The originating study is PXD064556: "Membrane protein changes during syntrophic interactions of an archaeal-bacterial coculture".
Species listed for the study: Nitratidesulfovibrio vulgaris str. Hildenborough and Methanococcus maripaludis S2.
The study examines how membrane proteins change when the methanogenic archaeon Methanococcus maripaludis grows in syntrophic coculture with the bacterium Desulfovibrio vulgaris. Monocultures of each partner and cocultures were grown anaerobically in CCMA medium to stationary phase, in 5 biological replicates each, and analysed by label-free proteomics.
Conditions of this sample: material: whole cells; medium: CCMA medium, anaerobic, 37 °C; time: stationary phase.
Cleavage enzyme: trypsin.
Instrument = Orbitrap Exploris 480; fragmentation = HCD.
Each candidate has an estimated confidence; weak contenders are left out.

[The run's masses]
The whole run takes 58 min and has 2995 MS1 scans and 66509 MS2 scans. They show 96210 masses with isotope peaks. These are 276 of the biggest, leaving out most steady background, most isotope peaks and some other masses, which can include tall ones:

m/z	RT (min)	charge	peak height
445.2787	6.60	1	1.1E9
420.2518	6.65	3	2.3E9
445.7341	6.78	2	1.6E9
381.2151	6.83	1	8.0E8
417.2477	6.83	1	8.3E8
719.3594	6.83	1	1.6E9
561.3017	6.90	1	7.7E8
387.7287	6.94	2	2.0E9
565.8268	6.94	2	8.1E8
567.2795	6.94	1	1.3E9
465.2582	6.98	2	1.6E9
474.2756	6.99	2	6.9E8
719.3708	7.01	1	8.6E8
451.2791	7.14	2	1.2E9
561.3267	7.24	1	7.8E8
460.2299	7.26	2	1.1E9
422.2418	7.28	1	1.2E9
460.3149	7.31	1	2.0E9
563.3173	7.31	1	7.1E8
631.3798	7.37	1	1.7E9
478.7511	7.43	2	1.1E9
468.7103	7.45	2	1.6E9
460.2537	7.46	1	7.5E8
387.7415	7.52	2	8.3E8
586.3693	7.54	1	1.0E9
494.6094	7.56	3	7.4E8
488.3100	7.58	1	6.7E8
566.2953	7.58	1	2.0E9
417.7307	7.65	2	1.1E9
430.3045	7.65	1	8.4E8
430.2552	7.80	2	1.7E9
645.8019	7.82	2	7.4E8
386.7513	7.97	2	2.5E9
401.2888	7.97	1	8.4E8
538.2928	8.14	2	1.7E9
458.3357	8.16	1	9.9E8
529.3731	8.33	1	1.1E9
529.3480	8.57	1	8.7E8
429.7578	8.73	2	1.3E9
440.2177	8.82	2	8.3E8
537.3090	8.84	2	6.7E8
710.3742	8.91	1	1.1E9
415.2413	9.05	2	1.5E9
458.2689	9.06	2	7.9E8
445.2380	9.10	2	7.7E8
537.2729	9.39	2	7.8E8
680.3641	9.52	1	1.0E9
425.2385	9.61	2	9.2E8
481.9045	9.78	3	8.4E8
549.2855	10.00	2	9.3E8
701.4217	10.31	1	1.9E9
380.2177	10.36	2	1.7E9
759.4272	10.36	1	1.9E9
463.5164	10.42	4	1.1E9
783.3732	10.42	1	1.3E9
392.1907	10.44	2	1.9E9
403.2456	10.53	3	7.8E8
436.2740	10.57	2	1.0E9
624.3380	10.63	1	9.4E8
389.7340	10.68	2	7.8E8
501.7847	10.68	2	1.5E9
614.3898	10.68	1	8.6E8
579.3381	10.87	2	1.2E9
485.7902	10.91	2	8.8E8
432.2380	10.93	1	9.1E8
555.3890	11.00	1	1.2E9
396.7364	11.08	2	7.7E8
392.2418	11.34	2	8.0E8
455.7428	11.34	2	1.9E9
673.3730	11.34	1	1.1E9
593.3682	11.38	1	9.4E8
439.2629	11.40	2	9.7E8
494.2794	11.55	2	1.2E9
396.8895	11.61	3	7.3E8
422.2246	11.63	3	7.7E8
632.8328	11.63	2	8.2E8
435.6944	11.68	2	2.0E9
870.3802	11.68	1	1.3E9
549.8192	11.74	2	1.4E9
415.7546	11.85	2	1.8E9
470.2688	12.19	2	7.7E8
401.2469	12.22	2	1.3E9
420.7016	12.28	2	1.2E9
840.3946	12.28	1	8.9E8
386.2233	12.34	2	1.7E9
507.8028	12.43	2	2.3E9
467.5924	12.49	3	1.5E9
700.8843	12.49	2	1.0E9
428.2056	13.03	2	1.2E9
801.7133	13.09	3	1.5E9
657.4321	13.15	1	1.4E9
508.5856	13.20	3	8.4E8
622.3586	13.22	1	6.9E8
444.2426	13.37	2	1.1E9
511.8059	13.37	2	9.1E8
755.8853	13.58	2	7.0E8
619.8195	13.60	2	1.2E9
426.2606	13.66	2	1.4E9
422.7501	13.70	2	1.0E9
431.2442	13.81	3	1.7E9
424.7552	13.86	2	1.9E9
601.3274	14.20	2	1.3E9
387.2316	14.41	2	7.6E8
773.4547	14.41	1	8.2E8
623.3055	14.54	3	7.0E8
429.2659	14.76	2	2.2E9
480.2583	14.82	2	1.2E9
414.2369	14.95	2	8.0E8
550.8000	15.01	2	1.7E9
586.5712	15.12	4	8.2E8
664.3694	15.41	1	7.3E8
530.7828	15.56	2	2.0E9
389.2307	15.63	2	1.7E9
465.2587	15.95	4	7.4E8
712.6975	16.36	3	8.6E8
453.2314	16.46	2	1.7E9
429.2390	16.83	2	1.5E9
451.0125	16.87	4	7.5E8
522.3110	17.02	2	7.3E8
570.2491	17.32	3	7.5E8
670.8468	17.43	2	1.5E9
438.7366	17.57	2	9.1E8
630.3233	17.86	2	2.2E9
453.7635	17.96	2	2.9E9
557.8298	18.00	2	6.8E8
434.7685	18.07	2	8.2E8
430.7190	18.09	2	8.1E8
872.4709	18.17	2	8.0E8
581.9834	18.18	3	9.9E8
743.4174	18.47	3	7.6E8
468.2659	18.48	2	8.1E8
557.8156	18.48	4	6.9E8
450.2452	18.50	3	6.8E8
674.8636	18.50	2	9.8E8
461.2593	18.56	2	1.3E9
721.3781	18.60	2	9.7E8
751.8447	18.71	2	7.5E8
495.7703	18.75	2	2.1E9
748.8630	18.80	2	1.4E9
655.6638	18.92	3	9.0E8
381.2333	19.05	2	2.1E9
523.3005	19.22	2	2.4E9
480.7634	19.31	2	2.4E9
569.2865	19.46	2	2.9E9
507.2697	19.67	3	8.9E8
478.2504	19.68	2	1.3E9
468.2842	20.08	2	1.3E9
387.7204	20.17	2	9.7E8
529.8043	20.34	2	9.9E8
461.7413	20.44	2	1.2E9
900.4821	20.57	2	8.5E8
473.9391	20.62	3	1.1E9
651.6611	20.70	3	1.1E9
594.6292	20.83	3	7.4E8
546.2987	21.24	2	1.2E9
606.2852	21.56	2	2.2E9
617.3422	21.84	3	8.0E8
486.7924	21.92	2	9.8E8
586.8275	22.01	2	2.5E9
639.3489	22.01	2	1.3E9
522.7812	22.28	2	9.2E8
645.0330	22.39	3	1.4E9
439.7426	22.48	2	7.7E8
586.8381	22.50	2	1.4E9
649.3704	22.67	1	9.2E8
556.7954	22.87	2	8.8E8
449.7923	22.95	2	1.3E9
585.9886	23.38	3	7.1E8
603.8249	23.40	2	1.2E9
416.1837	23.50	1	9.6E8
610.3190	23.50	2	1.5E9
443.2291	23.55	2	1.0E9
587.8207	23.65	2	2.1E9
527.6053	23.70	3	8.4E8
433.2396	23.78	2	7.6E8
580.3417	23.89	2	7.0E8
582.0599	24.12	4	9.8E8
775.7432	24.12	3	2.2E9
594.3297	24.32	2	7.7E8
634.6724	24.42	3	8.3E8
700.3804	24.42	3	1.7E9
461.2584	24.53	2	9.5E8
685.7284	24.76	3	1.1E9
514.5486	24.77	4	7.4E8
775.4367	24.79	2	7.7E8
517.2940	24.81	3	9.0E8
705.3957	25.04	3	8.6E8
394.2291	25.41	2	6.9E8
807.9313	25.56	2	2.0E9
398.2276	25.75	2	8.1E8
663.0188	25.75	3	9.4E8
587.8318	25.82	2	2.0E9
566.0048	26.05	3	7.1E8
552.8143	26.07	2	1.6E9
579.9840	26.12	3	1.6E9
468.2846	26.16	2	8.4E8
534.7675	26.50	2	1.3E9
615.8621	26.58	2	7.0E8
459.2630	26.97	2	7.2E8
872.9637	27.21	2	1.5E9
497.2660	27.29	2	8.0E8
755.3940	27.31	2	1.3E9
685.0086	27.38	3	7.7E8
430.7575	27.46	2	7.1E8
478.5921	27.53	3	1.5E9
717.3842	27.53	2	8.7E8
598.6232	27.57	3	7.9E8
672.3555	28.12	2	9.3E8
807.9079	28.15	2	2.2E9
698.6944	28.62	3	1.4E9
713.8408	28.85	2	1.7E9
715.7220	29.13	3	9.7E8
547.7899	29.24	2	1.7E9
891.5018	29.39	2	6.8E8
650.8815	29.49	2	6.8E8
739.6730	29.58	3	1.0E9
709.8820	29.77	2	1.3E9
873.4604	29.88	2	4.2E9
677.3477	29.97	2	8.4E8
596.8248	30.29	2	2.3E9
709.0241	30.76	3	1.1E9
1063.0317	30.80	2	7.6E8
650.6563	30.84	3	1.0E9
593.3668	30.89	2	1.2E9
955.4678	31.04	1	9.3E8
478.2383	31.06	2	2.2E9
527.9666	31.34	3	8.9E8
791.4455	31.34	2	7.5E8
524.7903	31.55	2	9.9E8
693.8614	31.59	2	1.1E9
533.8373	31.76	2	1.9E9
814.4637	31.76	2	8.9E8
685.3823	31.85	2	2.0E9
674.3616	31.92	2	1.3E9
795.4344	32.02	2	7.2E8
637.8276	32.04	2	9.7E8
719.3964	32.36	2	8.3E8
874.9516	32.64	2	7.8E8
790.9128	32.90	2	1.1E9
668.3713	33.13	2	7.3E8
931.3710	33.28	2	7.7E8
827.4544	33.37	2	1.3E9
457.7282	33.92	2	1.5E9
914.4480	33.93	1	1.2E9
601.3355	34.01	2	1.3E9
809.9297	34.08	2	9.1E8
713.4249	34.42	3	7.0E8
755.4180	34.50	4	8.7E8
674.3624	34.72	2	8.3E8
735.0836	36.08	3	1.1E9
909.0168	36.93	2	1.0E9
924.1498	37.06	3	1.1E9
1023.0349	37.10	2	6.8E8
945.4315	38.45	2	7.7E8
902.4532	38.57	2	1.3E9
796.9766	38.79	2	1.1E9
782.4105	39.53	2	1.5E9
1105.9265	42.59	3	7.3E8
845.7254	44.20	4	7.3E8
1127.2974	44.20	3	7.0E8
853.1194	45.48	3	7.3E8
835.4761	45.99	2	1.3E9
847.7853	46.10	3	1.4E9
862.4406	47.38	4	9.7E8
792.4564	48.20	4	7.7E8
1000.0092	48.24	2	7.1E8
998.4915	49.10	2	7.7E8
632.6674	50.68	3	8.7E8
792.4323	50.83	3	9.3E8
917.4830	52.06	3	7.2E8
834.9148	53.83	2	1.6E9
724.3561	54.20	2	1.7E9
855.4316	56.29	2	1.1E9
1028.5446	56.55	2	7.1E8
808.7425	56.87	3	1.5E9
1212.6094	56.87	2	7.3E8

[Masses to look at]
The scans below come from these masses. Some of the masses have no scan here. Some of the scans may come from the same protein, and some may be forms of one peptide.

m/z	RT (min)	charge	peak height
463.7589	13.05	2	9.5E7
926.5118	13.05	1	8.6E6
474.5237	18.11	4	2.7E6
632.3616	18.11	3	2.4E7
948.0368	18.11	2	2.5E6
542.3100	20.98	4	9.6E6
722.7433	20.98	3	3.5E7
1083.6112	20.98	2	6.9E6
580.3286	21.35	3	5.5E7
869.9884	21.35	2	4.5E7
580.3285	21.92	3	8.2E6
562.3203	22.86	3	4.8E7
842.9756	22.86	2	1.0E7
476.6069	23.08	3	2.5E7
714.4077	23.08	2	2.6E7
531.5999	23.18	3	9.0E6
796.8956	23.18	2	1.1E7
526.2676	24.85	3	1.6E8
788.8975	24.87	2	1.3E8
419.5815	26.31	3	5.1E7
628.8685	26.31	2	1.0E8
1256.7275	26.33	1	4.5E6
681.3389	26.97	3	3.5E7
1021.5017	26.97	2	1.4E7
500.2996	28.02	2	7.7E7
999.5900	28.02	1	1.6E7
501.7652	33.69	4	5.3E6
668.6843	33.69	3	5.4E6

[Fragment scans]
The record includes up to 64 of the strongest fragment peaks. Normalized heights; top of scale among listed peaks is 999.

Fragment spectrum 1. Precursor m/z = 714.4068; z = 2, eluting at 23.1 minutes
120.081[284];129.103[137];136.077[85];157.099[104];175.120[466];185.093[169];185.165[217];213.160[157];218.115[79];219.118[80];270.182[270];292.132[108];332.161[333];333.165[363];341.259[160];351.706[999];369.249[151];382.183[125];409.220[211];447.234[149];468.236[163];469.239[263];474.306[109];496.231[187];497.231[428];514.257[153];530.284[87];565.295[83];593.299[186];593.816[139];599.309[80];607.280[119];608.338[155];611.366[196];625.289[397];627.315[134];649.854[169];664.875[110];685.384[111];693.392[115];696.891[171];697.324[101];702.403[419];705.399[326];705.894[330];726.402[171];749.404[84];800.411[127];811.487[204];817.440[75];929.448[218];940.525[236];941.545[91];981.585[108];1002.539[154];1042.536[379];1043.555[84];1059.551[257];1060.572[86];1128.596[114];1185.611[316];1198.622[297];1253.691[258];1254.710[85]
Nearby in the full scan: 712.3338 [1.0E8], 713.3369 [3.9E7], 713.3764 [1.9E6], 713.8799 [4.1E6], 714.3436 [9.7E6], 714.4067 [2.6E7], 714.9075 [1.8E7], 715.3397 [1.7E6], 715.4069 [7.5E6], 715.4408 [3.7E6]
Fragment annotation: int GV-CO 129.103, int GV 157.099, y1+ 175.120, a2+ 185.165, b2+ 213.160, b3+ 270.182, a4+ 341.259, y6++ 351.706, b4+ 369.249, y7++ 409.220, y4+ 447.234, y9++ 530.284, y11-H2O++ 599.309, b6+ 611.366, y12++ 664.875, y6-NH3+ 685.384, y6+ 702.403, precursor-H2O++ 705.399, precursor-NH3++ 705.894, b7+ 726.402, y7-NH3+ 800.411, y7+ 817.440, y8-NH3+ 929.448, b9+ 981.585, y9-NH3+ 1042.536, y9+ 1059.551, y11-NH3+ 1198.622, b12+ 1253.691
Putative peptide: VLGVLEDVRGSQR
Confidence: confident
Apparently also in the isolation window: GALGGMESIHTVVR/2 at m/z 713.88, with y4+ 474.306, y7+ 811.487, y8+ 940.525, y11+ 1185.611

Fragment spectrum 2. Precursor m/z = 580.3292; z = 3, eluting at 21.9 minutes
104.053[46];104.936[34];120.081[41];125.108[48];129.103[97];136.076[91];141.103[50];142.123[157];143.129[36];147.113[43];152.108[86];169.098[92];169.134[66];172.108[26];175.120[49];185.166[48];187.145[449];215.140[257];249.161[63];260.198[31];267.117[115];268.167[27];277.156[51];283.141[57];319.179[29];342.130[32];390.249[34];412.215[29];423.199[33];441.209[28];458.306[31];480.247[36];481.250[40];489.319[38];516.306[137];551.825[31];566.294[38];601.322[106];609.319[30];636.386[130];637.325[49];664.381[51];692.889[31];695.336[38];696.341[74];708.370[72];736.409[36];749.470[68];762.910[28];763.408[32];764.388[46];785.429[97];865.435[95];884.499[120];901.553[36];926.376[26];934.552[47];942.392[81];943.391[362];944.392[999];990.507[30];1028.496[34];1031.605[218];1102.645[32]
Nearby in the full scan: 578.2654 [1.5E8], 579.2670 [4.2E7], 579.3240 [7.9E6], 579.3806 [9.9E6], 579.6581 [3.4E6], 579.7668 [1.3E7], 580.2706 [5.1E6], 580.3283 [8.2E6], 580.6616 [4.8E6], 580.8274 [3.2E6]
Fragment annotation: F immonium 120.081, a2+ 141.103, b2+ 169.098, y1+ 175.120, b3+ 268.167, int PGQ 283.141, y3+ 390.249, y4+ 489.319, y9++ 516.306, y10++ 551.825, b7+ 566.294, y5+ 636.386, y13++ 664.381, y14++ 692.889, b9+ 708.370, y15++ 736.409, y6+ 749.470, y8+ 934.552, b12+ 990.507, y9+ 1031.605, y10+ 1102.645
Putative peptide: PAVSGPGAAPGQIFVSKR
Confidence: confident

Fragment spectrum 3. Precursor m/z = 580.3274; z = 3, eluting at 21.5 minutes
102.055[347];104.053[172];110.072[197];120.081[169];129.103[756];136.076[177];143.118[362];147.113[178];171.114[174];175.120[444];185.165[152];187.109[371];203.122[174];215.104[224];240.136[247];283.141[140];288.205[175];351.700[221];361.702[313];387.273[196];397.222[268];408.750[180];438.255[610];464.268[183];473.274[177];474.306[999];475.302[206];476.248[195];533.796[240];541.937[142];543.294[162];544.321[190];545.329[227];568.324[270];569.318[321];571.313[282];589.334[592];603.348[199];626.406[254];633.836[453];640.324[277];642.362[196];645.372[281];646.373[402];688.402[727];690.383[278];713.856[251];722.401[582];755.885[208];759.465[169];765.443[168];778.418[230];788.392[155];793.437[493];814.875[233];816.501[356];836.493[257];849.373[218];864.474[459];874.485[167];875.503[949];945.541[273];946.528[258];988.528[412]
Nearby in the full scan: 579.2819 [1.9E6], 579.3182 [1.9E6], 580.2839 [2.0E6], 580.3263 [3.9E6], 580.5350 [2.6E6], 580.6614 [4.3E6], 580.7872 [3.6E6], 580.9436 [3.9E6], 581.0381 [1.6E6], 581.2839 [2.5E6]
Fragment annotation: F immonium 120.081, y1-H2O+ 129.103, y1+ 147.113, int AAP 240.136, int PGQ 283.141, b8++ 361.702, b9++ 397.222, y8++ 438.255, int PGQIF 543.294, b6+ 568.324, int PGQIFV 642.362, b8+ 722.401, a9+ 765.443, b9+ 793.437, b10+ 864.474, y8+ 875.503
Putative peptide: RPAVSGPGAAPGQIFVSK
Confidence: fairly confident

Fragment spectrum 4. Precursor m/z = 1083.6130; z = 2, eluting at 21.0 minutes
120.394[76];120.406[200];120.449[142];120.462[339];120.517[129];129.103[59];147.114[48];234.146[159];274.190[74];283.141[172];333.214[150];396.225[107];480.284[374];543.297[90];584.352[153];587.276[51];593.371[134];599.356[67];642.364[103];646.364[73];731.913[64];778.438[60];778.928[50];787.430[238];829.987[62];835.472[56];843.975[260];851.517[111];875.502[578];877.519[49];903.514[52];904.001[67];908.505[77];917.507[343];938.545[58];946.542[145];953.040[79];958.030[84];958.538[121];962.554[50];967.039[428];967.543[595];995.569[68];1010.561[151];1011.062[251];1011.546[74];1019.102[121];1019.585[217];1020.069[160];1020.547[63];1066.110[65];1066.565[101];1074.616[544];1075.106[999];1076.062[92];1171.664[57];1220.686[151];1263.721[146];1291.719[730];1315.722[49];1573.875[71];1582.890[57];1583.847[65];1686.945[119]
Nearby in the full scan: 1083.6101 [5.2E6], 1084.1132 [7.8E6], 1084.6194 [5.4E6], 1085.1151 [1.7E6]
Relative to scan 3, the neutral mass is about 427.25 Da heavier. Recurring here: that scan's y1+ and y8+. Shifted by that mass: scan 3's b6+ to 995.569 (b10+ here), b9+ to 1220.686 (b13+ here), b10+ to 1291.719 (b14+ here).
Fragment annotation: y1-H2O+ 129.103, y1+ 147.114, y2+ 234.146, int PGQ 283.141, y3+ 333.214, int PGQI 396.225, y4+ 480.284, int PGQIF 543.297, b5+ 584.352, y5+ 593.371, int PGQIFV 642.364, b14++ 646.364, y7+ 778.438, b17-NH3++ 778.928, b17++ 787.430, b18-NH3++ 835.472, b18++ 843.975, b8+ 851.517, y8+ 875.502, b19-H2O++ 908.505, b19++ 917.507, b9+ 938.545, y9+ 946.542, b20-H2O++ 958.030, b20-NH3++ 958.538, y20++ 962.554, b20++ 967.039, b20++ M+1 967.543, b10+ 995.569, b21++ 1010.561, b21++ M+1 1011.062, y21++ 1019.102, precursor-H2O++ 1074.616, precursor-NH3++ 1075.106, y12+ 1171.664, b13+ 1220.686, a14+ 1263.721, b14+ 1291.719, y14+ 1315.722, b17+ 1573.875, y17+ 1582.890, b18+ 1686.945
Putative peptide: ELGKRPAVSGPGAAPGQIFVSK
Confidence: confident

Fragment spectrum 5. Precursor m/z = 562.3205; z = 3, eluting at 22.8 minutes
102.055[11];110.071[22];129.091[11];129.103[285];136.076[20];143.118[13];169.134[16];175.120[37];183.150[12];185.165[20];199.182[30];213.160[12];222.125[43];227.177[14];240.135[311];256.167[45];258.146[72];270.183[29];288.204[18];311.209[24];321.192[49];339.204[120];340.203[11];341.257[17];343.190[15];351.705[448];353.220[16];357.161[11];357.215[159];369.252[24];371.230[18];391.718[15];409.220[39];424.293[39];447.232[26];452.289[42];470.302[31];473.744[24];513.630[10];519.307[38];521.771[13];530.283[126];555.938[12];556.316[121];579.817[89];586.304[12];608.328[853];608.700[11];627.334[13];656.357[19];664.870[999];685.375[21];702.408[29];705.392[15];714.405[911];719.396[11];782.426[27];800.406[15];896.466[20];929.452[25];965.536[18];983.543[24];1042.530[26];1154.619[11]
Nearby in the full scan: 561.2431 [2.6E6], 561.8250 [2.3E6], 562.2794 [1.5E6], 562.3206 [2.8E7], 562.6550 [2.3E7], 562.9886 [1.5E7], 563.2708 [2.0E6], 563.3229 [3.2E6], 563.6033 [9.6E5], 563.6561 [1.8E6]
Against scan 1, this peptide measures about 257.14 Da heavier. Shared peaks include scan 1's y1+, y4+, y6+, y6++, y7++, y9++ and y12++. Shifted by that mass: that scan's b2+ to 470.302 (b4+ here), b7+ to 983.543 (b9+ here).
Fragment annotation: a1+ 102.055, y1+ 175.120, int VL-CO 185.165, int VL 213.160, b2-H2O+ 240.135, b2+ 258.146, int VLG 270.183, b3-H2O+ 339.204, int KVL 341.257, y6-NH3++ 343.190, y6++ 351.705, b3+ 357.215, int VLGV 369.252, y7++ 409.220, y4+ 447.232, b4-H2O+ 452.289, b4+ 470.302, y8++ 473.744, y14+++ 519.307, y9-NH3++ 521.771, y9++ 530.283, precursor-H2O+++ 556.316, y10++ 579.817, y5-NH3+ 586.304, y11++ 608.328, y12-NH3++ 656.357, y12++ 664.870, y6-NH3+ 685.375, y6+ 702.408, y13-H2O++ 705.392, y13++ 714.405, y7-NH3+ 800.406, y8-NH3+ 929.452, b9-H2O+ 965.536, b9+ 983.543, y9-NH3+ 1042.530
Putative peptide: EKVLGVLEDVRGSQR
Confidence: confident

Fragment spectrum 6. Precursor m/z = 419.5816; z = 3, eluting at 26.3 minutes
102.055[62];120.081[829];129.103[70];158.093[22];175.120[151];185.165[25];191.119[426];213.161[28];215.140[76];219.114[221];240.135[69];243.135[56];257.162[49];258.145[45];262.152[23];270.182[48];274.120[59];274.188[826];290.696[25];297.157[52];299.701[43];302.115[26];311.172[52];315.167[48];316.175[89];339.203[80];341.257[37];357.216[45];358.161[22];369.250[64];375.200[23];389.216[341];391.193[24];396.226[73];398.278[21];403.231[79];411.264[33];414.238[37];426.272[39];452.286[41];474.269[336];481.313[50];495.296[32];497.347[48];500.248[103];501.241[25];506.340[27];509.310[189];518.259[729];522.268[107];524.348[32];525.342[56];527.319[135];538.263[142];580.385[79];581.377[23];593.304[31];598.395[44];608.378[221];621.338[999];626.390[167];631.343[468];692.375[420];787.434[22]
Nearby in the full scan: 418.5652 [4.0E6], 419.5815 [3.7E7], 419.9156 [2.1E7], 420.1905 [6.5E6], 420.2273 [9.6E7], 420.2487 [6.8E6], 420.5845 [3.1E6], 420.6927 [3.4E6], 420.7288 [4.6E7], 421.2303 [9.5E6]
Compared with scan 5, the neutral mass is about 428.22 Da lighter. The peaks in common include scan 5's b2+, b3+ and y1+. Moved by the same mass, divided by the ion's charge: scan 5's y6+ to 274.188 (y2+ here), y9++ to 316.175 (y5++ here).
Fragment annotation: a1+ 102.055, y1-NH3+ 158.093, y1+ 175.120, int VL-CO 185.165, int VL 213.161, int LE-CO 215.140, b2-H2O+ 240.135, int LE 243.135, y2-NH3+ 257.162, b2+ 258.145, int VLG 270.182, y2+ 274.188, y5++ 316.175, b3-H2O+ 339.203, int KVL 341.257, b3+ 357.216, int LED 358.161, int VLGV 369.250, y3+ 389.216, int KVLG 398.278, b4-H2O+ 452.286, y4-H2O+ 500.248, b5-H2O+ 509.310, y4+ 518.259, b5+ 527.319, a6+ 598.395, b6-H2O+ 608.378, b6+ 626.390, y5+ 631.343, y7+ 787.434
Putative peptide: EKVLGVLEDVR
Confidence: confident

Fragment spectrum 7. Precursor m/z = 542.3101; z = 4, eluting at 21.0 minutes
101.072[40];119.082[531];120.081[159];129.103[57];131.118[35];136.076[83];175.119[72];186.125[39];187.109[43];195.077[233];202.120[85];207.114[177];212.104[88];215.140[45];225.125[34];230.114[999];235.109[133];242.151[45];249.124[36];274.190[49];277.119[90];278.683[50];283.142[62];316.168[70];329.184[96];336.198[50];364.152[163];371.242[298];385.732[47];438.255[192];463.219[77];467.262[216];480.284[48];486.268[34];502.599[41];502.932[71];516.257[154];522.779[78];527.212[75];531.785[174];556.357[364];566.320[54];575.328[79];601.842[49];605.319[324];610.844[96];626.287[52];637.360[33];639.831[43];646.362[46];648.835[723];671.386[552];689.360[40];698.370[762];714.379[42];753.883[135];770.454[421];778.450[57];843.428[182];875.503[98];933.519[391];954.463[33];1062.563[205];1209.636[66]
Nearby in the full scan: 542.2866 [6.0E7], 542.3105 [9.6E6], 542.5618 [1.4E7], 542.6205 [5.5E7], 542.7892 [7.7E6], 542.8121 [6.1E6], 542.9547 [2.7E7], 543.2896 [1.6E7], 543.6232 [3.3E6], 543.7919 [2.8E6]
The same neutral mass as scan 4, at another charge and at about the same time. The peaks in common include scan 4's b14++, y4+, y7+ and y8+.
Fragment annotation: Q immonium 101.072, F immonium 120.081, y1-H2O+ 129.103, a2+ 215.140, b2-H2O+ 225.125, y8++ 438.255, y4+ 480.284, b12-H2O++ 566.320, b12++ 575.328, b13-H2O++ 601.842, b13++ 610.844, b14-H2O++ 637.360, b14++ 646.362, y7+ 778.450, y8+ 875.503
Putative peptide: ELGKRPAVSGPGAAPGQIFVSK
Confidence: tentative
Apparently also in the isolation window: TQVSFEYVDGKPVR/3 at m/z 542.29, with y1+ 175.119, b2+ 230.114, y2+ 274.190, b3+ 329.184, y3+ 371.242, y5+ 556.357, y6+ 671.386, y7+ 770.454, y8+ 933.519, b8+ 954.463, y9+ 1062.563, y10+ 1209.636

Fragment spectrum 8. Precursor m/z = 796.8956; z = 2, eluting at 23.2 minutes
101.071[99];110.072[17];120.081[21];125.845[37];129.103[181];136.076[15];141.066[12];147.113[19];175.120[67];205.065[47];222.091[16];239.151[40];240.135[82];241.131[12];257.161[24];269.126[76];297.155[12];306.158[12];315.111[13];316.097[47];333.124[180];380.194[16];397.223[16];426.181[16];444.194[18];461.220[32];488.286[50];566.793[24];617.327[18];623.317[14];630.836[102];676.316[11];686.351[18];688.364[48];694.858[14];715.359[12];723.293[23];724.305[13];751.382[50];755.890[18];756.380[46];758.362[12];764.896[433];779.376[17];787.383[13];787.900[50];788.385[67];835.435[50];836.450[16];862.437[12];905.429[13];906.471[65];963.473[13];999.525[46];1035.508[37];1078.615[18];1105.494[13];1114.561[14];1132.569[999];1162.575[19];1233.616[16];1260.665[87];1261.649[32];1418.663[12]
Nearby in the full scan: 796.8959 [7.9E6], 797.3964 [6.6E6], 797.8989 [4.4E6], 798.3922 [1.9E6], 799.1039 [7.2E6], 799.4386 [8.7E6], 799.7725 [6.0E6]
Fragment annotation: Q immonium 101.071, F immonium 120.081, b2-CH4SO+ 141.066, y1+ 175.120, b2+ 205.065, int QK 257.161, b3-CH4SO+ 269.126, b3-H2O+ 315.111, b3-NH3+ 316.097, b3+ 333.124, b4-CH4SO+ 397.223, b4-NH3+ 444.194, b4+ 461.220, y4+ 488.286, y10++ 566.793, y5+ 617.327, b6-CH4SO+ 623.317, y11++ 630.836, y12-NH3++ 686.351, y6+ 688.364, y12++ 694.858, b7+ 758.362, precursor-CH4SO++ 764.896, precursor-NH3++ 788.385, y7+ 835.435, b8+ 905.429, y8+ 906.471, y9+ 1035.508, b10+ 1105.494, y10-H2O+ 1114.561, y10+ 1132.569, y11+ 1260.665, b13+ 1418.663
Putative peptide: M(ox)GQKPEAFAEALER
Confidence: confident

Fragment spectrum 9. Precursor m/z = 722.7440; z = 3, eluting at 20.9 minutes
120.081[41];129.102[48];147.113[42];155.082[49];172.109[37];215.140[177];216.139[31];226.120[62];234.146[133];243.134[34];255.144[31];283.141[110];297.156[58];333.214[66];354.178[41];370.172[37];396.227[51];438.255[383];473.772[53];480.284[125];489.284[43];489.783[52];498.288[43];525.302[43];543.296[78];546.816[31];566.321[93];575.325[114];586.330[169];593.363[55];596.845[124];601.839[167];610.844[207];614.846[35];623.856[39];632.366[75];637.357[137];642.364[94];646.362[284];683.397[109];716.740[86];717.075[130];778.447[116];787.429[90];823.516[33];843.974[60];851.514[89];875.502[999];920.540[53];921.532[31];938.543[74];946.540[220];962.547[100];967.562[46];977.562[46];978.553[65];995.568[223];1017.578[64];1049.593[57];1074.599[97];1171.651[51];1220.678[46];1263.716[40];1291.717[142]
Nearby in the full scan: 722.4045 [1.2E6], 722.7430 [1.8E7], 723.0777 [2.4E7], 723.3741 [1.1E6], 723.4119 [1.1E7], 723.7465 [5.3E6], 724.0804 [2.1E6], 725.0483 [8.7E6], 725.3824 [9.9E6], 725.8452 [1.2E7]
The same neutral mass as scan 4, in a different charge state and at about the same time. The peaks in common include scan 4's y3+, y4+, y5+, y7+, y8+, y9+, y12+ and y20++.
Fragment annotation: F immonium 120.081, y1-H2O+ 129.102, y1+ 147.113, int GP 155.082, a2+ 215.140, int PGA 226.120, y2+ 234.146, b2+ 243.134, int PGQ 283.141, int PGAA 297.156, y3+ 333.214, int APGQ 354.178, int PGQI 396.227, y8++ 438.255, y9++ 473.772, y4+ 480.284, b10-H2O++ 489.284, b10-H2O++ M+1 489.783, b10++ 498.288, int PGQIF 543.296, b11++ 546.816, b12-H2O++ 566.321, b12++ 575.325, y12++ 586.330, y5+ 593.363, b13-H2O++ 601.839, b13++ 610.844, y13++ 614.846, b14-H2O++ 637.357, int PGQIFV 642.364, b14++ 646.362, precursor-H2O+++ 716.740, precursor-H2O+++ M+1 717.075, y7+ 778.447, b17++ 787.429, a8+ 823.516, b18++ 843.974, b8+ 851.514, y8+ 875.502, b9-H2O+ 920.540, b9+ 938.543, y9+ 946.540, y20++ 962.547, b10-H2O+ 977.562, b10+ 995.568, y10+ 1017.578, y11+ 1074.599, y12+ 1171.651, b13+ 1220.678, a14+ 1263.716, b14+ 1291.717
Putative peptide: ELGKRPAVSGPGAAPGQIFVSK
Confidence: confident

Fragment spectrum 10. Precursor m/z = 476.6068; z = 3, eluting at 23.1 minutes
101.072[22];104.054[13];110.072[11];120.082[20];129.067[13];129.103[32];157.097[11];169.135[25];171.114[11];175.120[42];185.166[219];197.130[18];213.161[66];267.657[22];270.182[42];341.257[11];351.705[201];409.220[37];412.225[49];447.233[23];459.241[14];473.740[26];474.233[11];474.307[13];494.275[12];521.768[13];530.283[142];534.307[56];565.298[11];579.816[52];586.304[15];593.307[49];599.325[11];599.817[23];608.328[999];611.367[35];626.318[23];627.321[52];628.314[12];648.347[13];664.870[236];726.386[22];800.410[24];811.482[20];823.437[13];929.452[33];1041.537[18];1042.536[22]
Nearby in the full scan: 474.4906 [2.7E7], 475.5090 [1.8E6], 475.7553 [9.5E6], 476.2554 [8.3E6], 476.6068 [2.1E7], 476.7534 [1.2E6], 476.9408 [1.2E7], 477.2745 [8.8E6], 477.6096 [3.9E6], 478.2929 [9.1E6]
The same neutral mass as scan 1, at another charge and at about the same time. Shared peaks include that scan's b2+, b3+, y1+, y4+, y6++, y7++, y9++ and y12++.
Fragment annotation: Q immonium 101.072, int GV-CO 129.103, int GV 157.097, int LG 171.114, y1+ 175.120, a2+ 185.166, b2+ 213.161, b3+ 270.182, y6++ 351.705, y7++ 409.220, y4+ 447.233, y8++ 473.740, y9-NH3++ 521.768, y9++ 530.283, y10++ 579.816, y5-NH3+ 586.304, y11-H2O++ 599.325, y11-NH3++ 599.817, y11++ 608.328, y12++ 664.870, y7-NH3+ 800.410, y8-NH3+ 929.452, y9-NH3+ 1042.536
Putative peptide: VLGVLEDVRGSQR
Confidence: confident

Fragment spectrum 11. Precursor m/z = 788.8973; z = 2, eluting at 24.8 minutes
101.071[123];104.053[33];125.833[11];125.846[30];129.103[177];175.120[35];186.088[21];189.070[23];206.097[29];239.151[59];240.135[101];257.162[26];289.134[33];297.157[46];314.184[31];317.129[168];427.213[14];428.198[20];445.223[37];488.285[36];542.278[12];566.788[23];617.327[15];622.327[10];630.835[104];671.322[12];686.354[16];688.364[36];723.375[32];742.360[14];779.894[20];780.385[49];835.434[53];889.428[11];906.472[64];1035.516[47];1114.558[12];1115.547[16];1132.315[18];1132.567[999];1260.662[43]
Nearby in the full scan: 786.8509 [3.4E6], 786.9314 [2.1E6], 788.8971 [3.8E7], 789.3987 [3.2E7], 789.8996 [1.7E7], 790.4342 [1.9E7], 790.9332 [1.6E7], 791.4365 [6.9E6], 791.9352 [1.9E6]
Relative to scan 8, the neutral mass is about 16.00 Da lighter. The peaks in common include that scan's y6+, y7+, y8+, y9+, y10+, y10++, y11+ and y11++. Shifted by that mass: that scan's b2+ to 189.070, b3+ to 317.129, b4+ to 445.223, b7+ to 742.360, b8+ to 889.428.
Fragment annotation: Q immonium 101.071, M immonium 104.053, y1+ 175.120, int GQ 186.088, b2+ 189.070, int QK 257.162, a3+ 289.134, int GQK 314.184, b3+ 317.129, b4-H2O+ 427.213, b4-NH3+ 428.198, b4+ 445.223, y4+ 488.285, b5+ 542.278, y10++ 566.788, y5+ 617.327, y11-NH3++ 622.327, y11++ 630.835, b6+ 671.322, y12-NH3++ 686.354, y6+ 688.364, y13++ 723.375, b7+ 742.360, precursor-H2O++ 779.894, precursor-NH3++ 780.385, y7+ 835.434, b8+ 889.428, y8+ 906.472, y9+ 1035.516, y10-H2O+ 1114.558, y10-NH3+ 1115.547, y10+ 1132.567, y11+ 1260.662
Putative peptide: MGQKPEAFAEALER
Confidence: confident

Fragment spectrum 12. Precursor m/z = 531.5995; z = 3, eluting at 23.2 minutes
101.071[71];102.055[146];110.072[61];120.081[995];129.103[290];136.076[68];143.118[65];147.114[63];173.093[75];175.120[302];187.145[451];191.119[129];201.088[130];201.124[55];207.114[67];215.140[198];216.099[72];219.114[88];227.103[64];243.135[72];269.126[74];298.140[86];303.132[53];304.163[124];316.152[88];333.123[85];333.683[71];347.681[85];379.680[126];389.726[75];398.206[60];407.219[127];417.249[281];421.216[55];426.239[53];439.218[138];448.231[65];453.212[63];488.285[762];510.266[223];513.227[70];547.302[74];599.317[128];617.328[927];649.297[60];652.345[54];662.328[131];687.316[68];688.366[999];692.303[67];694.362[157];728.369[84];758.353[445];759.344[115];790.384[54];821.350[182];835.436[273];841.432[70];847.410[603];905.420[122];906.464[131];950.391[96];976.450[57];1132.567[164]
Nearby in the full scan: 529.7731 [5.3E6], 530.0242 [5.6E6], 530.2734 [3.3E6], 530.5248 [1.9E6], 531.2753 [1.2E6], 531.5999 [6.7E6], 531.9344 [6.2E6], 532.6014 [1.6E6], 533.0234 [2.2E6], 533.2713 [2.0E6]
The same neutral mass as scan 8, at another charge and at about the same time. The peaks in common include scan 8's b8+, y1+, y4+, y5+, y6+, y7+, y8+ and y10+.
Fragment annotation: Q immonium 101.071, E immonium 102.055, F immonium 120.081, int EA-CO 173.093, y1+ 175.120, int AF-CO 191.119, int EA 201.088, int LE-CO 215.140, int AF 219.114, int PE 227.103, int LE 243.135, b3-CH4SO+ 269.126, int PEA 298.140, y2+ 304.163, b3+ 333.123, b7++ 379.680, y3+ 417.249, int KPEA 426.239, b8++ 453.212, y4+ 488.285, precursor-CH4SO+++ 510.266, y5-H2O+ 599.317, y5+ 617.328, b6+ 687.316, y6+ 688.366, b7+ 758.353, y7+ 835.436, b8+ 905.420, y8+ 906.464, y10+ 1132.567
Putative peptide: M(ox)GQKPEAFAEALER
Confidence: confident

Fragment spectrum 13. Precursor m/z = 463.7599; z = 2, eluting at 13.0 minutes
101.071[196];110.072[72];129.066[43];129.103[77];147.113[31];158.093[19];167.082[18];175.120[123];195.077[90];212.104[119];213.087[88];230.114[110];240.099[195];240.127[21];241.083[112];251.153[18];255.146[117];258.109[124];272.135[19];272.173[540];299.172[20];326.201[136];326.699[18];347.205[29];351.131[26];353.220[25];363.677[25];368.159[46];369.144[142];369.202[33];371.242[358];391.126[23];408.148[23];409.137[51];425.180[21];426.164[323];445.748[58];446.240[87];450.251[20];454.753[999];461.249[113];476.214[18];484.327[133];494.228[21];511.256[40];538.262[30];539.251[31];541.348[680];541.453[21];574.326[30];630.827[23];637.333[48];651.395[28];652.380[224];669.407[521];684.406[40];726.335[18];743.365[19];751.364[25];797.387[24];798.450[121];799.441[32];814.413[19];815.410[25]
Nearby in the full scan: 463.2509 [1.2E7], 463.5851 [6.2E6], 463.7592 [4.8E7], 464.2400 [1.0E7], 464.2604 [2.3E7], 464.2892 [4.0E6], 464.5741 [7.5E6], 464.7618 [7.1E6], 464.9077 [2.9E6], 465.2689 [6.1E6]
Fragment annotation: a1+ 101.071, y1-NH3+ 158.093, y1+ 175.120, a2+ 230.114, b2-H2O+ 240.099, b2-NH3+ 241.083, y2-NH3+ 255.146, b2+ 258.109, y2+ 272.173, int QGL 299.172, b3-H2O+ 368.159, b3-NH3+ 369.144, y3+ 371.242, b4-H2O+ 425.180, b4-NH3+ 426.164, precursor-H2O++ 454.753, y4+ 484.327, b5-H2O+ 538.262, b5-NH3+ 539.251, y5+ 541.348, b6-H2O+ 637.333, y6-NH3+ 652.380, y6+ 669.407, y7+ 798.450
Putative peptide: QEQGLVPR
Confidence: confident

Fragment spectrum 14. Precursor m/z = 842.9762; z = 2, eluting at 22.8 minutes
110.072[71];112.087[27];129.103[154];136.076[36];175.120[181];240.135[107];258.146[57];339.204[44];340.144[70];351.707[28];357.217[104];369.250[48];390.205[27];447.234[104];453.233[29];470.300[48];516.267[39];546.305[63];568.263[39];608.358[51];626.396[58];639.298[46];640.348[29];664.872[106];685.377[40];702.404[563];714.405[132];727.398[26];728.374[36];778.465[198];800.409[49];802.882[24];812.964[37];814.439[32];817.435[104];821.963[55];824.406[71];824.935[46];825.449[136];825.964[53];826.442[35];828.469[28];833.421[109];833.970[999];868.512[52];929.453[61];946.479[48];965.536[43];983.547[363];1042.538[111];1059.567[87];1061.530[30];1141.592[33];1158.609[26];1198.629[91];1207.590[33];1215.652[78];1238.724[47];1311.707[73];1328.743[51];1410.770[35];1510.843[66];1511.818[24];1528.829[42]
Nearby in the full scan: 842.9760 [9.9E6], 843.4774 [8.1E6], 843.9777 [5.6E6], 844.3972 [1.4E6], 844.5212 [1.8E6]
The same neutral mass as scan 5, in a different charge state and at about the same time. Shared peaks include that scan's b3+, b4+, b9+, y1+, y4+, y6+, y12++ and y13++.
Fragment annotation: R-NH3 immonium 112.087, y1+ 175.120, b2-H2O+ 240.135, b2+ 258.146, b3-H2O+ 339.204, b3+ 357.217, int VLGV 369.250, y3+ 390.205, y4+ 447.234, b4+ 470.300, b6+ 626.396, y12++ 664.872, y6-NH3+ 685.377, y6+ 702.404, y13++ 714.405, y14++ 778.465, y7-NH3+ 800.409, y7+ 817.435, precursor-H2O++ 833.970, b8+ 868.512, y8-NH3+ 929.453, y8+ 946.479, b9-H2O+ 965.536, b9+ 983.547, y9-NH3+ 1042.538, y9+ 1059.567, y10-NH3+ 1141.592, y10+ 1158.609, y11-NH3+ 1198.629, y11+ 1215.652, b11+ 1238.724, y12-NH3+ 1311.707, y12+ 1328.743, y13-NH3+ 1410.770, b14+ 1510.843
Putative peptide: EKVLGVLEDVRGSQR
Confidence: confident

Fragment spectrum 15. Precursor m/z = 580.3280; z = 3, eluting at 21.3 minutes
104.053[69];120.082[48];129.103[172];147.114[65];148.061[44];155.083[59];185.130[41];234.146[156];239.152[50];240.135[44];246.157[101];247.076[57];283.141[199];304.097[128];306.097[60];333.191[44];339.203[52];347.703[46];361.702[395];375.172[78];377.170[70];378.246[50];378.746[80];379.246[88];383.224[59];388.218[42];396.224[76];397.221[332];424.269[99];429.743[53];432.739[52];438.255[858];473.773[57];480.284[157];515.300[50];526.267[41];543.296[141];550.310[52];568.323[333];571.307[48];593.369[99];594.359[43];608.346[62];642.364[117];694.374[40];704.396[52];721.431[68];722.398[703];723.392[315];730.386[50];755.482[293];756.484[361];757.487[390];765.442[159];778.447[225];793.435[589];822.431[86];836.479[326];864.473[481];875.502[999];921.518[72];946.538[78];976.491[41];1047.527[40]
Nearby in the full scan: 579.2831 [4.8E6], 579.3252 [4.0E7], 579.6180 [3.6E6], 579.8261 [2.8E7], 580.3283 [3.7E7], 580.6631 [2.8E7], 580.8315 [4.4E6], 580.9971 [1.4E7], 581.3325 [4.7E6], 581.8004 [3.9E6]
The same precursor as scan 3 and at about the same time. Recurring here: scan 3's b8+, b8++, b9+, b9++, b10+, y1+, y8+ and y8++.
Fragment annotation: F immonium 120.082, y1-H2O+ 129.103, y1+ 147.114, int GP 155.083, y2+ 234.146, int AAP 240.135, int PGQ 283.141, b7++ 333.191, b8++ 361.702, b9-H2O++ 388.218, int PGQI 396.224, b9++ 397.221, b4+ 424.269, y8-NH3++ 429.743, b10++ 432.739, y8++ 438.255, y9++ 473.773, y4+ 480.284, int PGQIF 543.296, b6-H2O+ 550.310, b6+ 568.323, y5+ 593.369, int PGQIFV 642.364, y6+ 721.431, b8+ 722.398, a9+ 765.442, y7+ 778.447, b9+ 793.435, a10+ 836.479, b10+ 864.473, y8+ 875.502, y9+ 946.538
Putative peptide: RPAVSGPGAAPGQIFVSK
Confidence: confident

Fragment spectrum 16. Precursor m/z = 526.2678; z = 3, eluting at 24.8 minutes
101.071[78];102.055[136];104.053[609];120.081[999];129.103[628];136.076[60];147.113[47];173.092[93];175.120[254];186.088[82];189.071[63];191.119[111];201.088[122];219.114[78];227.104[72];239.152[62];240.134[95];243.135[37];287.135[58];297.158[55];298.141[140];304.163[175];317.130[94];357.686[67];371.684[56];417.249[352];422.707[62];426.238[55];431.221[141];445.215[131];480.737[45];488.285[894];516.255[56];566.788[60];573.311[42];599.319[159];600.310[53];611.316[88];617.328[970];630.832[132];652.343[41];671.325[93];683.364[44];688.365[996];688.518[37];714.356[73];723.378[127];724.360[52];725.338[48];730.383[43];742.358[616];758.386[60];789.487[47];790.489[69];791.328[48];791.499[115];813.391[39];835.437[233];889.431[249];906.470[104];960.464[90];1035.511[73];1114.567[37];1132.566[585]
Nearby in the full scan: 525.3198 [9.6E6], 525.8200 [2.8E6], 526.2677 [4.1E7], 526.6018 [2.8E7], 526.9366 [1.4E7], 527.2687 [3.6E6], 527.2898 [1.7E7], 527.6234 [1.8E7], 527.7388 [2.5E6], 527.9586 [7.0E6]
Same neutral mass as scan 11, in a different charge state and at about the same time. The peaks in common include that scan's y6+, y7+, y8+, y9+, y10+, y10++, y11++ and y13++.
Fragment annotation: Q immonium 101.071, E immonium 102.055, M immonium 104.053, F immonium 120.081, int EA-CO 173.092, y1+ 175.120, int GQ 186.088, b2+ 189.071, int AF-CO 191.119, int EA 201.088, int AF 219.114, int PE 227.104, int LE 243.135, y2-NH3+ 287.135, int PEA 298.141, y2+ 304.163, b3+ 317.130, b7++ 371.684, y3+ 417.249, int KPEA 426.238, b8++ 445.215, b9++ 480.737, y4+ 488.285, y10++ 566.788, y5-H2O+ 599.319, y5-NH3+ 600.310, y5+ 617.328, y11++ 630.832, b6+ 671.325, y6+ 688.365, y13++ 723.378, b7-NH3+ 725.338, b7+ 742.358, y7+ 835.437, b8+ 889.431, y8+ 906.470, b9+ 960.464, y9+ 1035.511, y10-H2O+ 1114.567, y10+ 1132.566
Putative peptide: MGQKPEAFAEALER
Confidence: confident

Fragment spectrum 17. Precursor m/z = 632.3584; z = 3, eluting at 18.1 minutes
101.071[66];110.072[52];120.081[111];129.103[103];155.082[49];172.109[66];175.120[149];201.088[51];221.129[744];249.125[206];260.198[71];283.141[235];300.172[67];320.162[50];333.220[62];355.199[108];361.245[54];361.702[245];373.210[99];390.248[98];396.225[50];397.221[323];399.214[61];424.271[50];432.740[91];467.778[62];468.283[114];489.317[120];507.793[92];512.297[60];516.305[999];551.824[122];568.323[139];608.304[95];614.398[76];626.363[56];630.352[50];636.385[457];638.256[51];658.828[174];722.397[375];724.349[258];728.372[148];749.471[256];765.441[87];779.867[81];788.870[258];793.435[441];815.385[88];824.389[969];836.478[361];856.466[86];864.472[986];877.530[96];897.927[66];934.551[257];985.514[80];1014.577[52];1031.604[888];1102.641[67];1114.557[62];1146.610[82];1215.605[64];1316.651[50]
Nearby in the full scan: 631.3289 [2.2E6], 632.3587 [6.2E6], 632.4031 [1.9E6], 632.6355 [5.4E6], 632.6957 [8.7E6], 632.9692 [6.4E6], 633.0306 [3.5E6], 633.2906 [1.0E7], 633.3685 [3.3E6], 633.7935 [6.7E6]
Against scan 2, this peptide measures about 156.09 Da heavier. The peaks in common include that scan's y4+, y5+, y6+, y8+, y9+, y9++, y10+ and y10++. Shifted by that mass: that scan's b7+ to 722.397 (b8+ here), b9+ to 864.472 (b10+ here), b12+ to 1146.610 (b13+ here).
Fragment annotation: Q immonium 101.071, F immonium 120.081, int GP 155.082, y1+ 175.120, int PGQ 283.141, int PAVS 355.199, b8++ 361.702, y3+ 390.248, int PGQI 396.225, b9++ 397.221, b4+ 424.271, b10++ 432.740, y8++ 467.778, y4+ 489.317, y9-NH3++ 507.793, y9++ 516.305, y10++ 551.824, b6+ 568.323, precursor-H2O+++ 626.363, b14++ 630.352, y5+ 636.385, b8+ 722.397, y6+ 749.471, a9+ 765.441, b9+ 793.435, a10+ 836.478, b10+ 864.472, y7+ 877.530, y8+ 934.551, y9-NH3+ 1014.577, y9+ 1031.604, y10+ 1102.641, b13+ 1146.610
Putative peptide: RPAVSGPGAAPGQIFVSKR
Confidence: fairly confident
Apparently also in the isolation window: TFAEMTTEEKSEISHR/3 at m/z 632.64, with b2+ 249.125, b3+ 320.162, y3+ 399.214, y4+ 512.297, y6+ 728.372, y7+ 856.466, y8+ 985.514, y9+ 1114.557, y10+ 1215.605, y11+ 1316.651

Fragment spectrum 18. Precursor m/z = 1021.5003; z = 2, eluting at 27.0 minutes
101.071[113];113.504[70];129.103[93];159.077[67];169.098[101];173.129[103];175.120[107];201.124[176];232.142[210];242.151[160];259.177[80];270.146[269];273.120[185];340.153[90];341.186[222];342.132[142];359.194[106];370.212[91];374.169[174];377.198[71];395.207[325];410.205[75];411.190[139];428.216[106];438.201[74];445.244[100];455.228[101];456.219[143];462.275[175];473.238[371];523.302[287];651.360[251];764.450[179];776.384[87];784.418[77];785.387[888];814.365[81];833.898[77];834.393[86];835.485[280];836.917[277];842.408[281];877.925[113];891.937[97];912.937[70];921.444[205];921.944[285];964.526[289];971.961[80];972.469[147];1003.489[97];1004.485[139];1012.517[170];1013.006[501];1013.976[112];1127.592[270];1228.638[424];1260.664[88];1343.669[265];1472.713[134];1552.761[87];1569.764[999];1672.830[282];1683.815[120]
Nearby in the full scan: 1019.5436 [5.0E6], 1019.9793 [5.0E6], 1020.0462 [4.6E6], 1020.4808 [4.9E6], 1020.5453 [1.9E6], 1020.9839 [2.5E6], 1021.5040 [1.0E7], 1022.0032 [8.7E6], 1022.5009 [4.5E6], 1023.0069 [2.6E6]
Fragment annotation: Q immonium 101.071, int SA 159.077, a2+ 173.129, y1+ 175.120, b2+ 201.124, y2+ 232.142, int LQ 242.151, b3-H2O+ 270.146, int SAN 273.120, b4-H2O+ 341.186, int PED 342.132, b4+ 359.194, int TSAN 374.169, y3-H2O+ 377.198, y3+ 395.207, a5+ 445.244, b5-H2O+ 455.228, b5+ 473.238, y4+ 523.302, y5+ 651.360, y6+ 764.450, y13-H2O++ 776.384, y13++ 785.387, b8+ 814.365, y14-NH3++ 833.898, y14-NH3++ M+1 834.393, y7+ 835.485, y14++ 842.408, y15++ 877.925, y16-NH3++ 912.937, y16++ 921.444, y16++ M+1 921.944, y8+ 964.526, y17++ 971.961, y17++ M+1 972.469, y9+ 1127.592, y10+ 1228.638, y11+ 1343.669, y12+ 1472.713, y13+ 1569.764, y14+ 1683.815
Putative peptide: VTSANPEDTYEALQKYGR
Confidence: confident

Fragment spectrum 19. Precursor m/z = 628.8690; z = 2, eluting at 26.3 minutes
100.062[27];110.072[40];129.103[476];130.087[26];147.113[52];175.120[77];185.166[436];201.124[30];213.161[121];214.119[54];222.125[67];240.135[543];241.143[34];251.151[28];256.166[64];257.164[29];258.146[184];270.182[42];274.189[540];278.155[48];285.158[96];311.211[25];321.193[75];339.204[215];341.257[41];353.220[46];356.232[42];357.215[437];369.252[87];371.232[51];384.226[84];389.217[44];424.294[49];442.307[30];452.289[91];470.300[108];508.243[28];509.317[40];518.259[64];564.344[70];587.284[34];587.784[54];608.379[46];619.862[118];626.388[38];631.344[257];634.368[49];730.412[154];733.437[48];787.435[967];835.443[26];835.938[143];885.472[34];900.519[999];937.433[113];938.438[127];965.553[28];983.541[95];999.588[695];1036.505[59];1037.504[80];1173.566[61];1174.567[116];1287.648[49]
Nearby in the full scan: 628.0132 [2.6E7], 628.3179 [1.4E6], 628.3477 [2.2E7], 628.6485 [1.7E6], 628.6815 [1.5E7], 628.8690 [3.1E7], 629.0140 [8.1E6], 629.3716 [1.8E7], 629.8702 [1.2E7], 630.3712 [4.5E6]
Same neutral mass as scan 6, at another charge and at about the same time. Recurring here: that scan's b3+, b6+, y1+, y2+, y3+, y4+, y5+ and y7+.
Fragment annotation: y1+ 175.120, b2-H2O+ 240.135, y2-NH3+ 257.164, b2+ 258.146, y2+ 274.189, b3-H2O+ 339.204, int KVL 341.257, b3+ 357.215, int VLGV 369.252, y3+ 389.217, a4+ 442.307, b4-H2O+ 452.289, b4+ 470.300, y4+ 518.259, y10++ 564.344, b6-H2O+ 608.379, precursor-H2O++ 619.862, b6+ 626.388, y5+ 631.344, y6+ 730.412, y7+ 787.435, y8+ 900.519, b9+ 983.541, y9+ 999.588
Putative peptide: EKVLGVLEDVR
Confidence: confident
Apparently also in the isolation window: LVGGVAVIHVGAATETEMK/3 at m/z 628.01, with y1+ 147.113, b2+ 213.161, b3+ 270.182, y2+ 278.155, y4+ 508.243, y9+ 937.433, y10+ 1036.505, y11+ 1173.566

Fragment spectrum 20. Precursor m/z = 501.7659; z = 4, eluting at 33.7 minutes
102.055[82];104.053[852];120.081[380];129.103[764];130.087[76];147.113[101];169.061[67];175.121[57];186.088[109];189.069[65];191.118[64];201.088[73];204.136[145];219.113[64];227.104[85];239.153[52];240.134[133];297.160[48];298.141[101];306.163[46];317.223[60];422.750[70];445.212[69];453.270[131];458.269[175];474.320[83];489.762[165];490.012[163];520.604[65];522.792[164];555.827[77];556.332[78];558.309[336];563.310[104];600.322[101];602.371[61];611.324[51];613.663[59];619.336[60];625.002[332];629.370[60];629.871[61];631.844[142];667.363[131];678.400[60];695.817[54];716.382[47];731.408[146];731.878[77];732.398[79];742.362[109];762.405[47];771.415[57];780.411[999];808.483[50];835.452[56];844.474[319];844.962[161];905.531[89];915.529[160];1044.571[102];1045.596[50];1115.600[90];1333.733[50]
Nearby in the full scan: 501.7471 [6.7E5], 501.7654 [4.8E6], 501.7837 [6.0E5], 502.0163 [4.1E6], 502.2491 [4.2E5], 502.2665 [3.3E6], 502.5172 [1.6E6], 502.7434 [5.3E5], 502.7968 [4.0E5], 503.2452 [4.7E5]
Against scan 16, the neutral mass is about 427.25 Da heavier. Recurring here: that scan's b2+, b7+ and b8++. Shifted by that mass: that scan's y1+ to 602.371 (y5+ here), y2+ to 731.408 (y6+ here), y4+ to 915.529 (y8+ here), y5+ to 1044.571 (y9+ here), y6+ to 1115.600 (y10+ here).
Fragment annotation: E immonium 102.055, M immonium 104.053, F immonium 120.081, y1-H2O+ 129.103, y1-NH3+ 130.087, y1+ 147.113, int GQ 186.088, b2+ 189.069, int AF-CO 191.118, int EA 201.088, y2+ 204.136, int AF 219.113, int PE 227.104, int PEA 298.141, y3+ 317.223, y7++ 422.750, b8++ 445.212, y8++ 458.269, y14+++ 520.604, y9++ 522.792, y10++ 558.309, y15+++ 563.310, y5+ 602.371, y17+++ 625.002, y11++ 631.844, y12++ 667.363, y6+ 731.408, y13++ 731.878, b7+ 742.362, y14-H2O++ 771.415, y14++ 780.411, y15-H2O++ 835.452, y8+ 915.529, y9+ 1044.571, y10+ 1115.600, y12+ 1333.733
Putative peptide: MGQKPEAFAEALERELGK
Confidence: confident

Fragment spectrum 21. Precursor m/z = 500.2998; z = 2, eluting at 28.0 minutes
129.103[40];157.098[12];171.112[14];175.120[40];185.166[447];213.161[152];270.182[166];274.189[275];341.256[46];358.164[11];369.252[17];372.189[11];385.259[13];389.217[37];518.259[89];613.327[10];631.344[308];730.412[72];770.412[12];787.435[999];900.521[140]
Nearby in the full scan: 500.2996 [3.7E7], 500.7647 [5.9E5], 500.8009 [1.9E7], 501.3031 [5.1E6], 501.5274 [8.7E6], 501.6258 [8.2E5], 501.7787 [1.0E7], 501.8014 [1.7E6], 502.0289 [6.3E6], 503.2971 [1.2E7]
Relative to scan 6, the neutral mass is about 257.14 Da lighter. Recurring here: that scan's y1+, y2+, y3+, y4+, y5+ and y7+. Shifted by that mass: that scan's b5+ to 270.182 (b3+ here), b6+ to 369.252 (b4+ here).
Fragment annotation: int GV-CO 129.103, int GV 157.098, int LG 171.112, y1+ 175.120, a2+ 185.166, b2+ 213.161, b3+ 270.182, y2+ 274.189, a4+ 341.256, int LED 358.164, b4+ 369.252, y3-NH3+ 372.189, y3+ 389.217, y4+ 518.259, y5+ 631.344, y6+ 730.412, y7-NH3+ 770.412, y7+ 787.435, y8+ 900.521
Putative peptide: VLGVLEDVR
Confidence: confident

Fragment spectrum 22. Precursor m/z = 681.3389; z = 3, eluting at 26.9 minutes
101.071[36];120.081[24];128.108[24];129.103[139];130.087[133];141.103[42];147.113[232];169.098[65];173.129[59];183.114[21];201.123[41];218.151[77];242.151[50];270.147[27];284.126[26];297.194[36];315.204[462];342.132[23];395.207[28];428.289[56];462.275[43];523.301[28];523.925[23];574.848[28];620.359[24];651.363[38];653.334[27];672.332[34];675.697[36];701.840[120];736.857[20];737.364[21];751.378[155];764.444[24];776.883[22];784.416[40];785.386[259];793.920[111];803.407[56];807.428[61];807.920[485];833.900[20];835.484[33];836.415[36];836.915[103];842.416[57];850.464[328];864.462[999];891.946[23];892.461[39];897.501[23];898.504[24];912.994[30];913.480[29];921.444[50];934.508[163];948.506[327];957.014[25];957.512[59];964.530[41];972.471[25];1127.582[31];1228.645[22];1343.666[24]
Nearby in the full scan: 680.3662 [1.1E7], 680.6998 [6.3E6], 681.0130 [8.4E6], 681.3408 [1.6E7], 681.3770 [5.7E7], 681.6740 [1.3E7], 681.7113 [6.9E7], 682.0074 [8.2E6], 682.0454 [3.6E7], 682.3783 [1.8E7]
The same neutral mass as scan 18, in a different charge state and at about the same time. Shared peaks include that scan's y7+, y8+, y9+, y10+, y11+, y13++, y14++ and y16++.
Fragment annotation: Q immonium 101.071, a2+ 173.129, b2-H2O+ 183.114, b2+ 201.123, b3-H2O+ 270.147, y3+ 395.207, y4+ 523.301, y5+ 651.363, y11++ 672.332, y12++ 736.857, y12++ M+1 737.364, y6+ 764.444, y13-NH3++ 776.883, y13++ 785.386, y14-NH3++ 833.900, y7+ 835.484, y14++ 842.416, y16++ 921.444, y8+ 964.530, y9+ 1127.582, y10+ 1228.645, y11+ 1343.666
Putative peptide: VTSANPEDTYEALQKYGR
Confidence: confident
Apparently also in the isolation window: GALREFEAAGERDVILPAK/3 at m/z 681.38, with y1+ 147.113, y2+ 218.151, b3+ 242.151, y3+ 315.204, y4+ 428.289, b7+ 803.407

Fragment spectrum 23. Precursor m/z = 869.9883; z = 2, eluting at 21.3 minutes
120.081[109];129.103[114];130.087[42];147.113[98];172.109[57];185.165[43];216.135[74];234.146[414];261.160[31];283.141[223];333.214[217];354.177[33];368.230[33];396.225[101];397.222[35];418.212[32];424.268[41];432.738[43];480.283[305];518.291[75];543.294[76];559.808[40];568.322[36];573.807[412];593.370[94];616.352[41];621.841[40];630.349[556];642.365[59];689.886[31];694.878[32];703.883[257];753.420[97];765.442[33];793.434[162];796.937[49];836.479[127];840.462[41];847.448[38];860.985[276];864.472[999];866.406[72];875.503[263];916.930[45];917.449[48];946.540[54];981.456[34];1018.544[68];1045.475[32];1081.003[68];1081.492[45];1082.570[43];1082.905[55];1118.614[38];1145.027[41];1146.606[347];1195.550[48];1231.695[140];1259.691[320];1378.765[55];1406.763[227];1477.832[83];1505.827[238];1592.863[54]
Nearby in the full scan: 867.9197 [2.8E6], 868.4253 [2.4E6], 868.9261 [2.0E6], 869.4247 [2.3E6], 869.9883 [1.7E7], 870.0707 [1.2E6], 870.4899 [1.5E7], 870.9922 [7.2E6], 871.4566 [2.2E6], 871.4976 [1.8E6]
The same neutral mass as scan 15, at another charge and at about the same time. The peaks in common include that scan's b10+, b10++, y1+, y2+, y4+, y5+, y8+ and y9+.
Fragment annotation: F immonium 120.081, y1-H2O+ 129.103, y1-NH3+ 130.087, y1+ 147.113, y2-H2O+ 216.135, y2+ 234.146, int IF 261.160, int PGQ 283.141, y3+ 333.214, int APGQ 354.177, int PGQI 396.225, b9++ 397.222, b4+ 424.268, b10++ 432.738, y4+ 480.283, int PGQIF 543.294, b6+ 568.322, b13++ 573.807, y5+ 593.370, b14-NH3++ 621.841, b14++ 630.349, int PGQIFV 642.365, b15-H2O++ 694.878, b15++ 703.883, b16++ 753.420, a9+ 765.442, b9+ 793.434, b17++ 796.937, a10+ 836.479, b10-NH3+ 847.448, precursor-H2O++ 860.985, b10+ 864.472, y8+ 875.503, y9+ 946.540, b12+ 1018.544, a13+ 1118.614, b13+ 1146.606, a14+ 1231.695, b14+ 1259.691, a15+ 1378.765, b15+ 1406.763, a16+ 1477.832, b16+ 1505.827, b17+ 1592.863
Putative peptide: RPAVSGPGAAPGQIFVSK
Confidence: confident

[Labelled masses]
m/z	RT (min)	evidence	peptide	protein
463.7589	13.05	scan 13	QEQGLVPR	clpB
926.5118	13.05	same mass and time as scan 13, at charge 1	QEQGLVPR	clpB
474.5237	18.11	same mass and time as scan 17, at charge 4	RPAVSGPGAAPGQIFVSKR	clpB
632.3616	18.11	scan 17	RPAVSGPGAAPGQIFVSKR	clpB
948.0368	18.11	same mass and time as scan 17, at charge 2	RPAVSGPGAAPGQIFVSKR	clpB
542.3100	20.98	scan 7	ELGKRPAVSGPGAAPGQIFVSK (uncertain)	clpB, if the peptide is right
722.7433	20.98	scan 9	ELGKRPAVSGPGAAPGQIFVSK	clpB
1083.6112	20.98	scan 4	ELGKRPAVSGPGAAPGQIFVSK	clpB
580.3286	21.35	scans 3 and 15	RPAVSGPGAAPGQIFVSK	clpB
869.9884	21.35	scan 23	RPAVSGPGAAPGQIFVSK	clpB
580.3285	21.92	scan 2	PAVSGPGAAPGQIFVSKR	clpB
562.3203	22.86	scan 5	EKVLGVLEDVRGSQR	clpB
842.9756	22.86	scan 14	EKVLGVLEDVRGSQR	clpB
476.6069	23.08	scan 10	VLGVLEDVRGSQR	clpB
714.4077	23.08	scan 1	VLGVLEDVRGSQR	clpB
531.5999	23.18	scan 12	M(ox)GQKPEAFAEALER	clpB
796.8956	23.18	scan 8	M(ox)GQKPEAFAEALER	clpB
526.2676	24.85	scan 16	MGQKPEAFAEALER	clpB
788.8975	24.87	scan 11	MGQKPEAFAEALER	clpB
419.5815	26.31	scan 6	EKVLGVLEDVR	clpB
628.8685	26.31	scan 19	EKVLGVLEDVR	clpB
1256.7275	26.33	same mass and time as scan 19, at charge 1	EKVLGVLEDVR	clpB
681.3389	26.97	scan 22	VTSANPEDTYEALQKYGR	clpB
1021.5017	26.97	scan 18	VTSANPEDTYEALQKYGR	clpB
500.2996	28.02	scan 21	VLGVLEDVR	clpB
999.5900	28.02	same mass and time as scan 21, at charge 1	VLGVLEDVR	clpB
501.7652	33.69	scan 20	MGQKPEAFAEALERELGK	clpB
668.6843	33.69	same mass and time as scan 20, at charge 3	MGQKPEAFAEALERELGK	clpB

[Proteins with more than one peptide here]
- Scans 1, 2, 3, 4, 5, 6, 8, 9, 10, 11, 12, 13, 14, 15, 16, 17, 18, 19, 20, 21, 22 and 23: 12 peptides of Chaperone protein ClpB (clpB, Q72AW6, Nitratidesulfovibrio vulgaris). These scans cover residues 41-48, 53-89 and 139-171 of its 865 residues. Scan 7 may belong here too.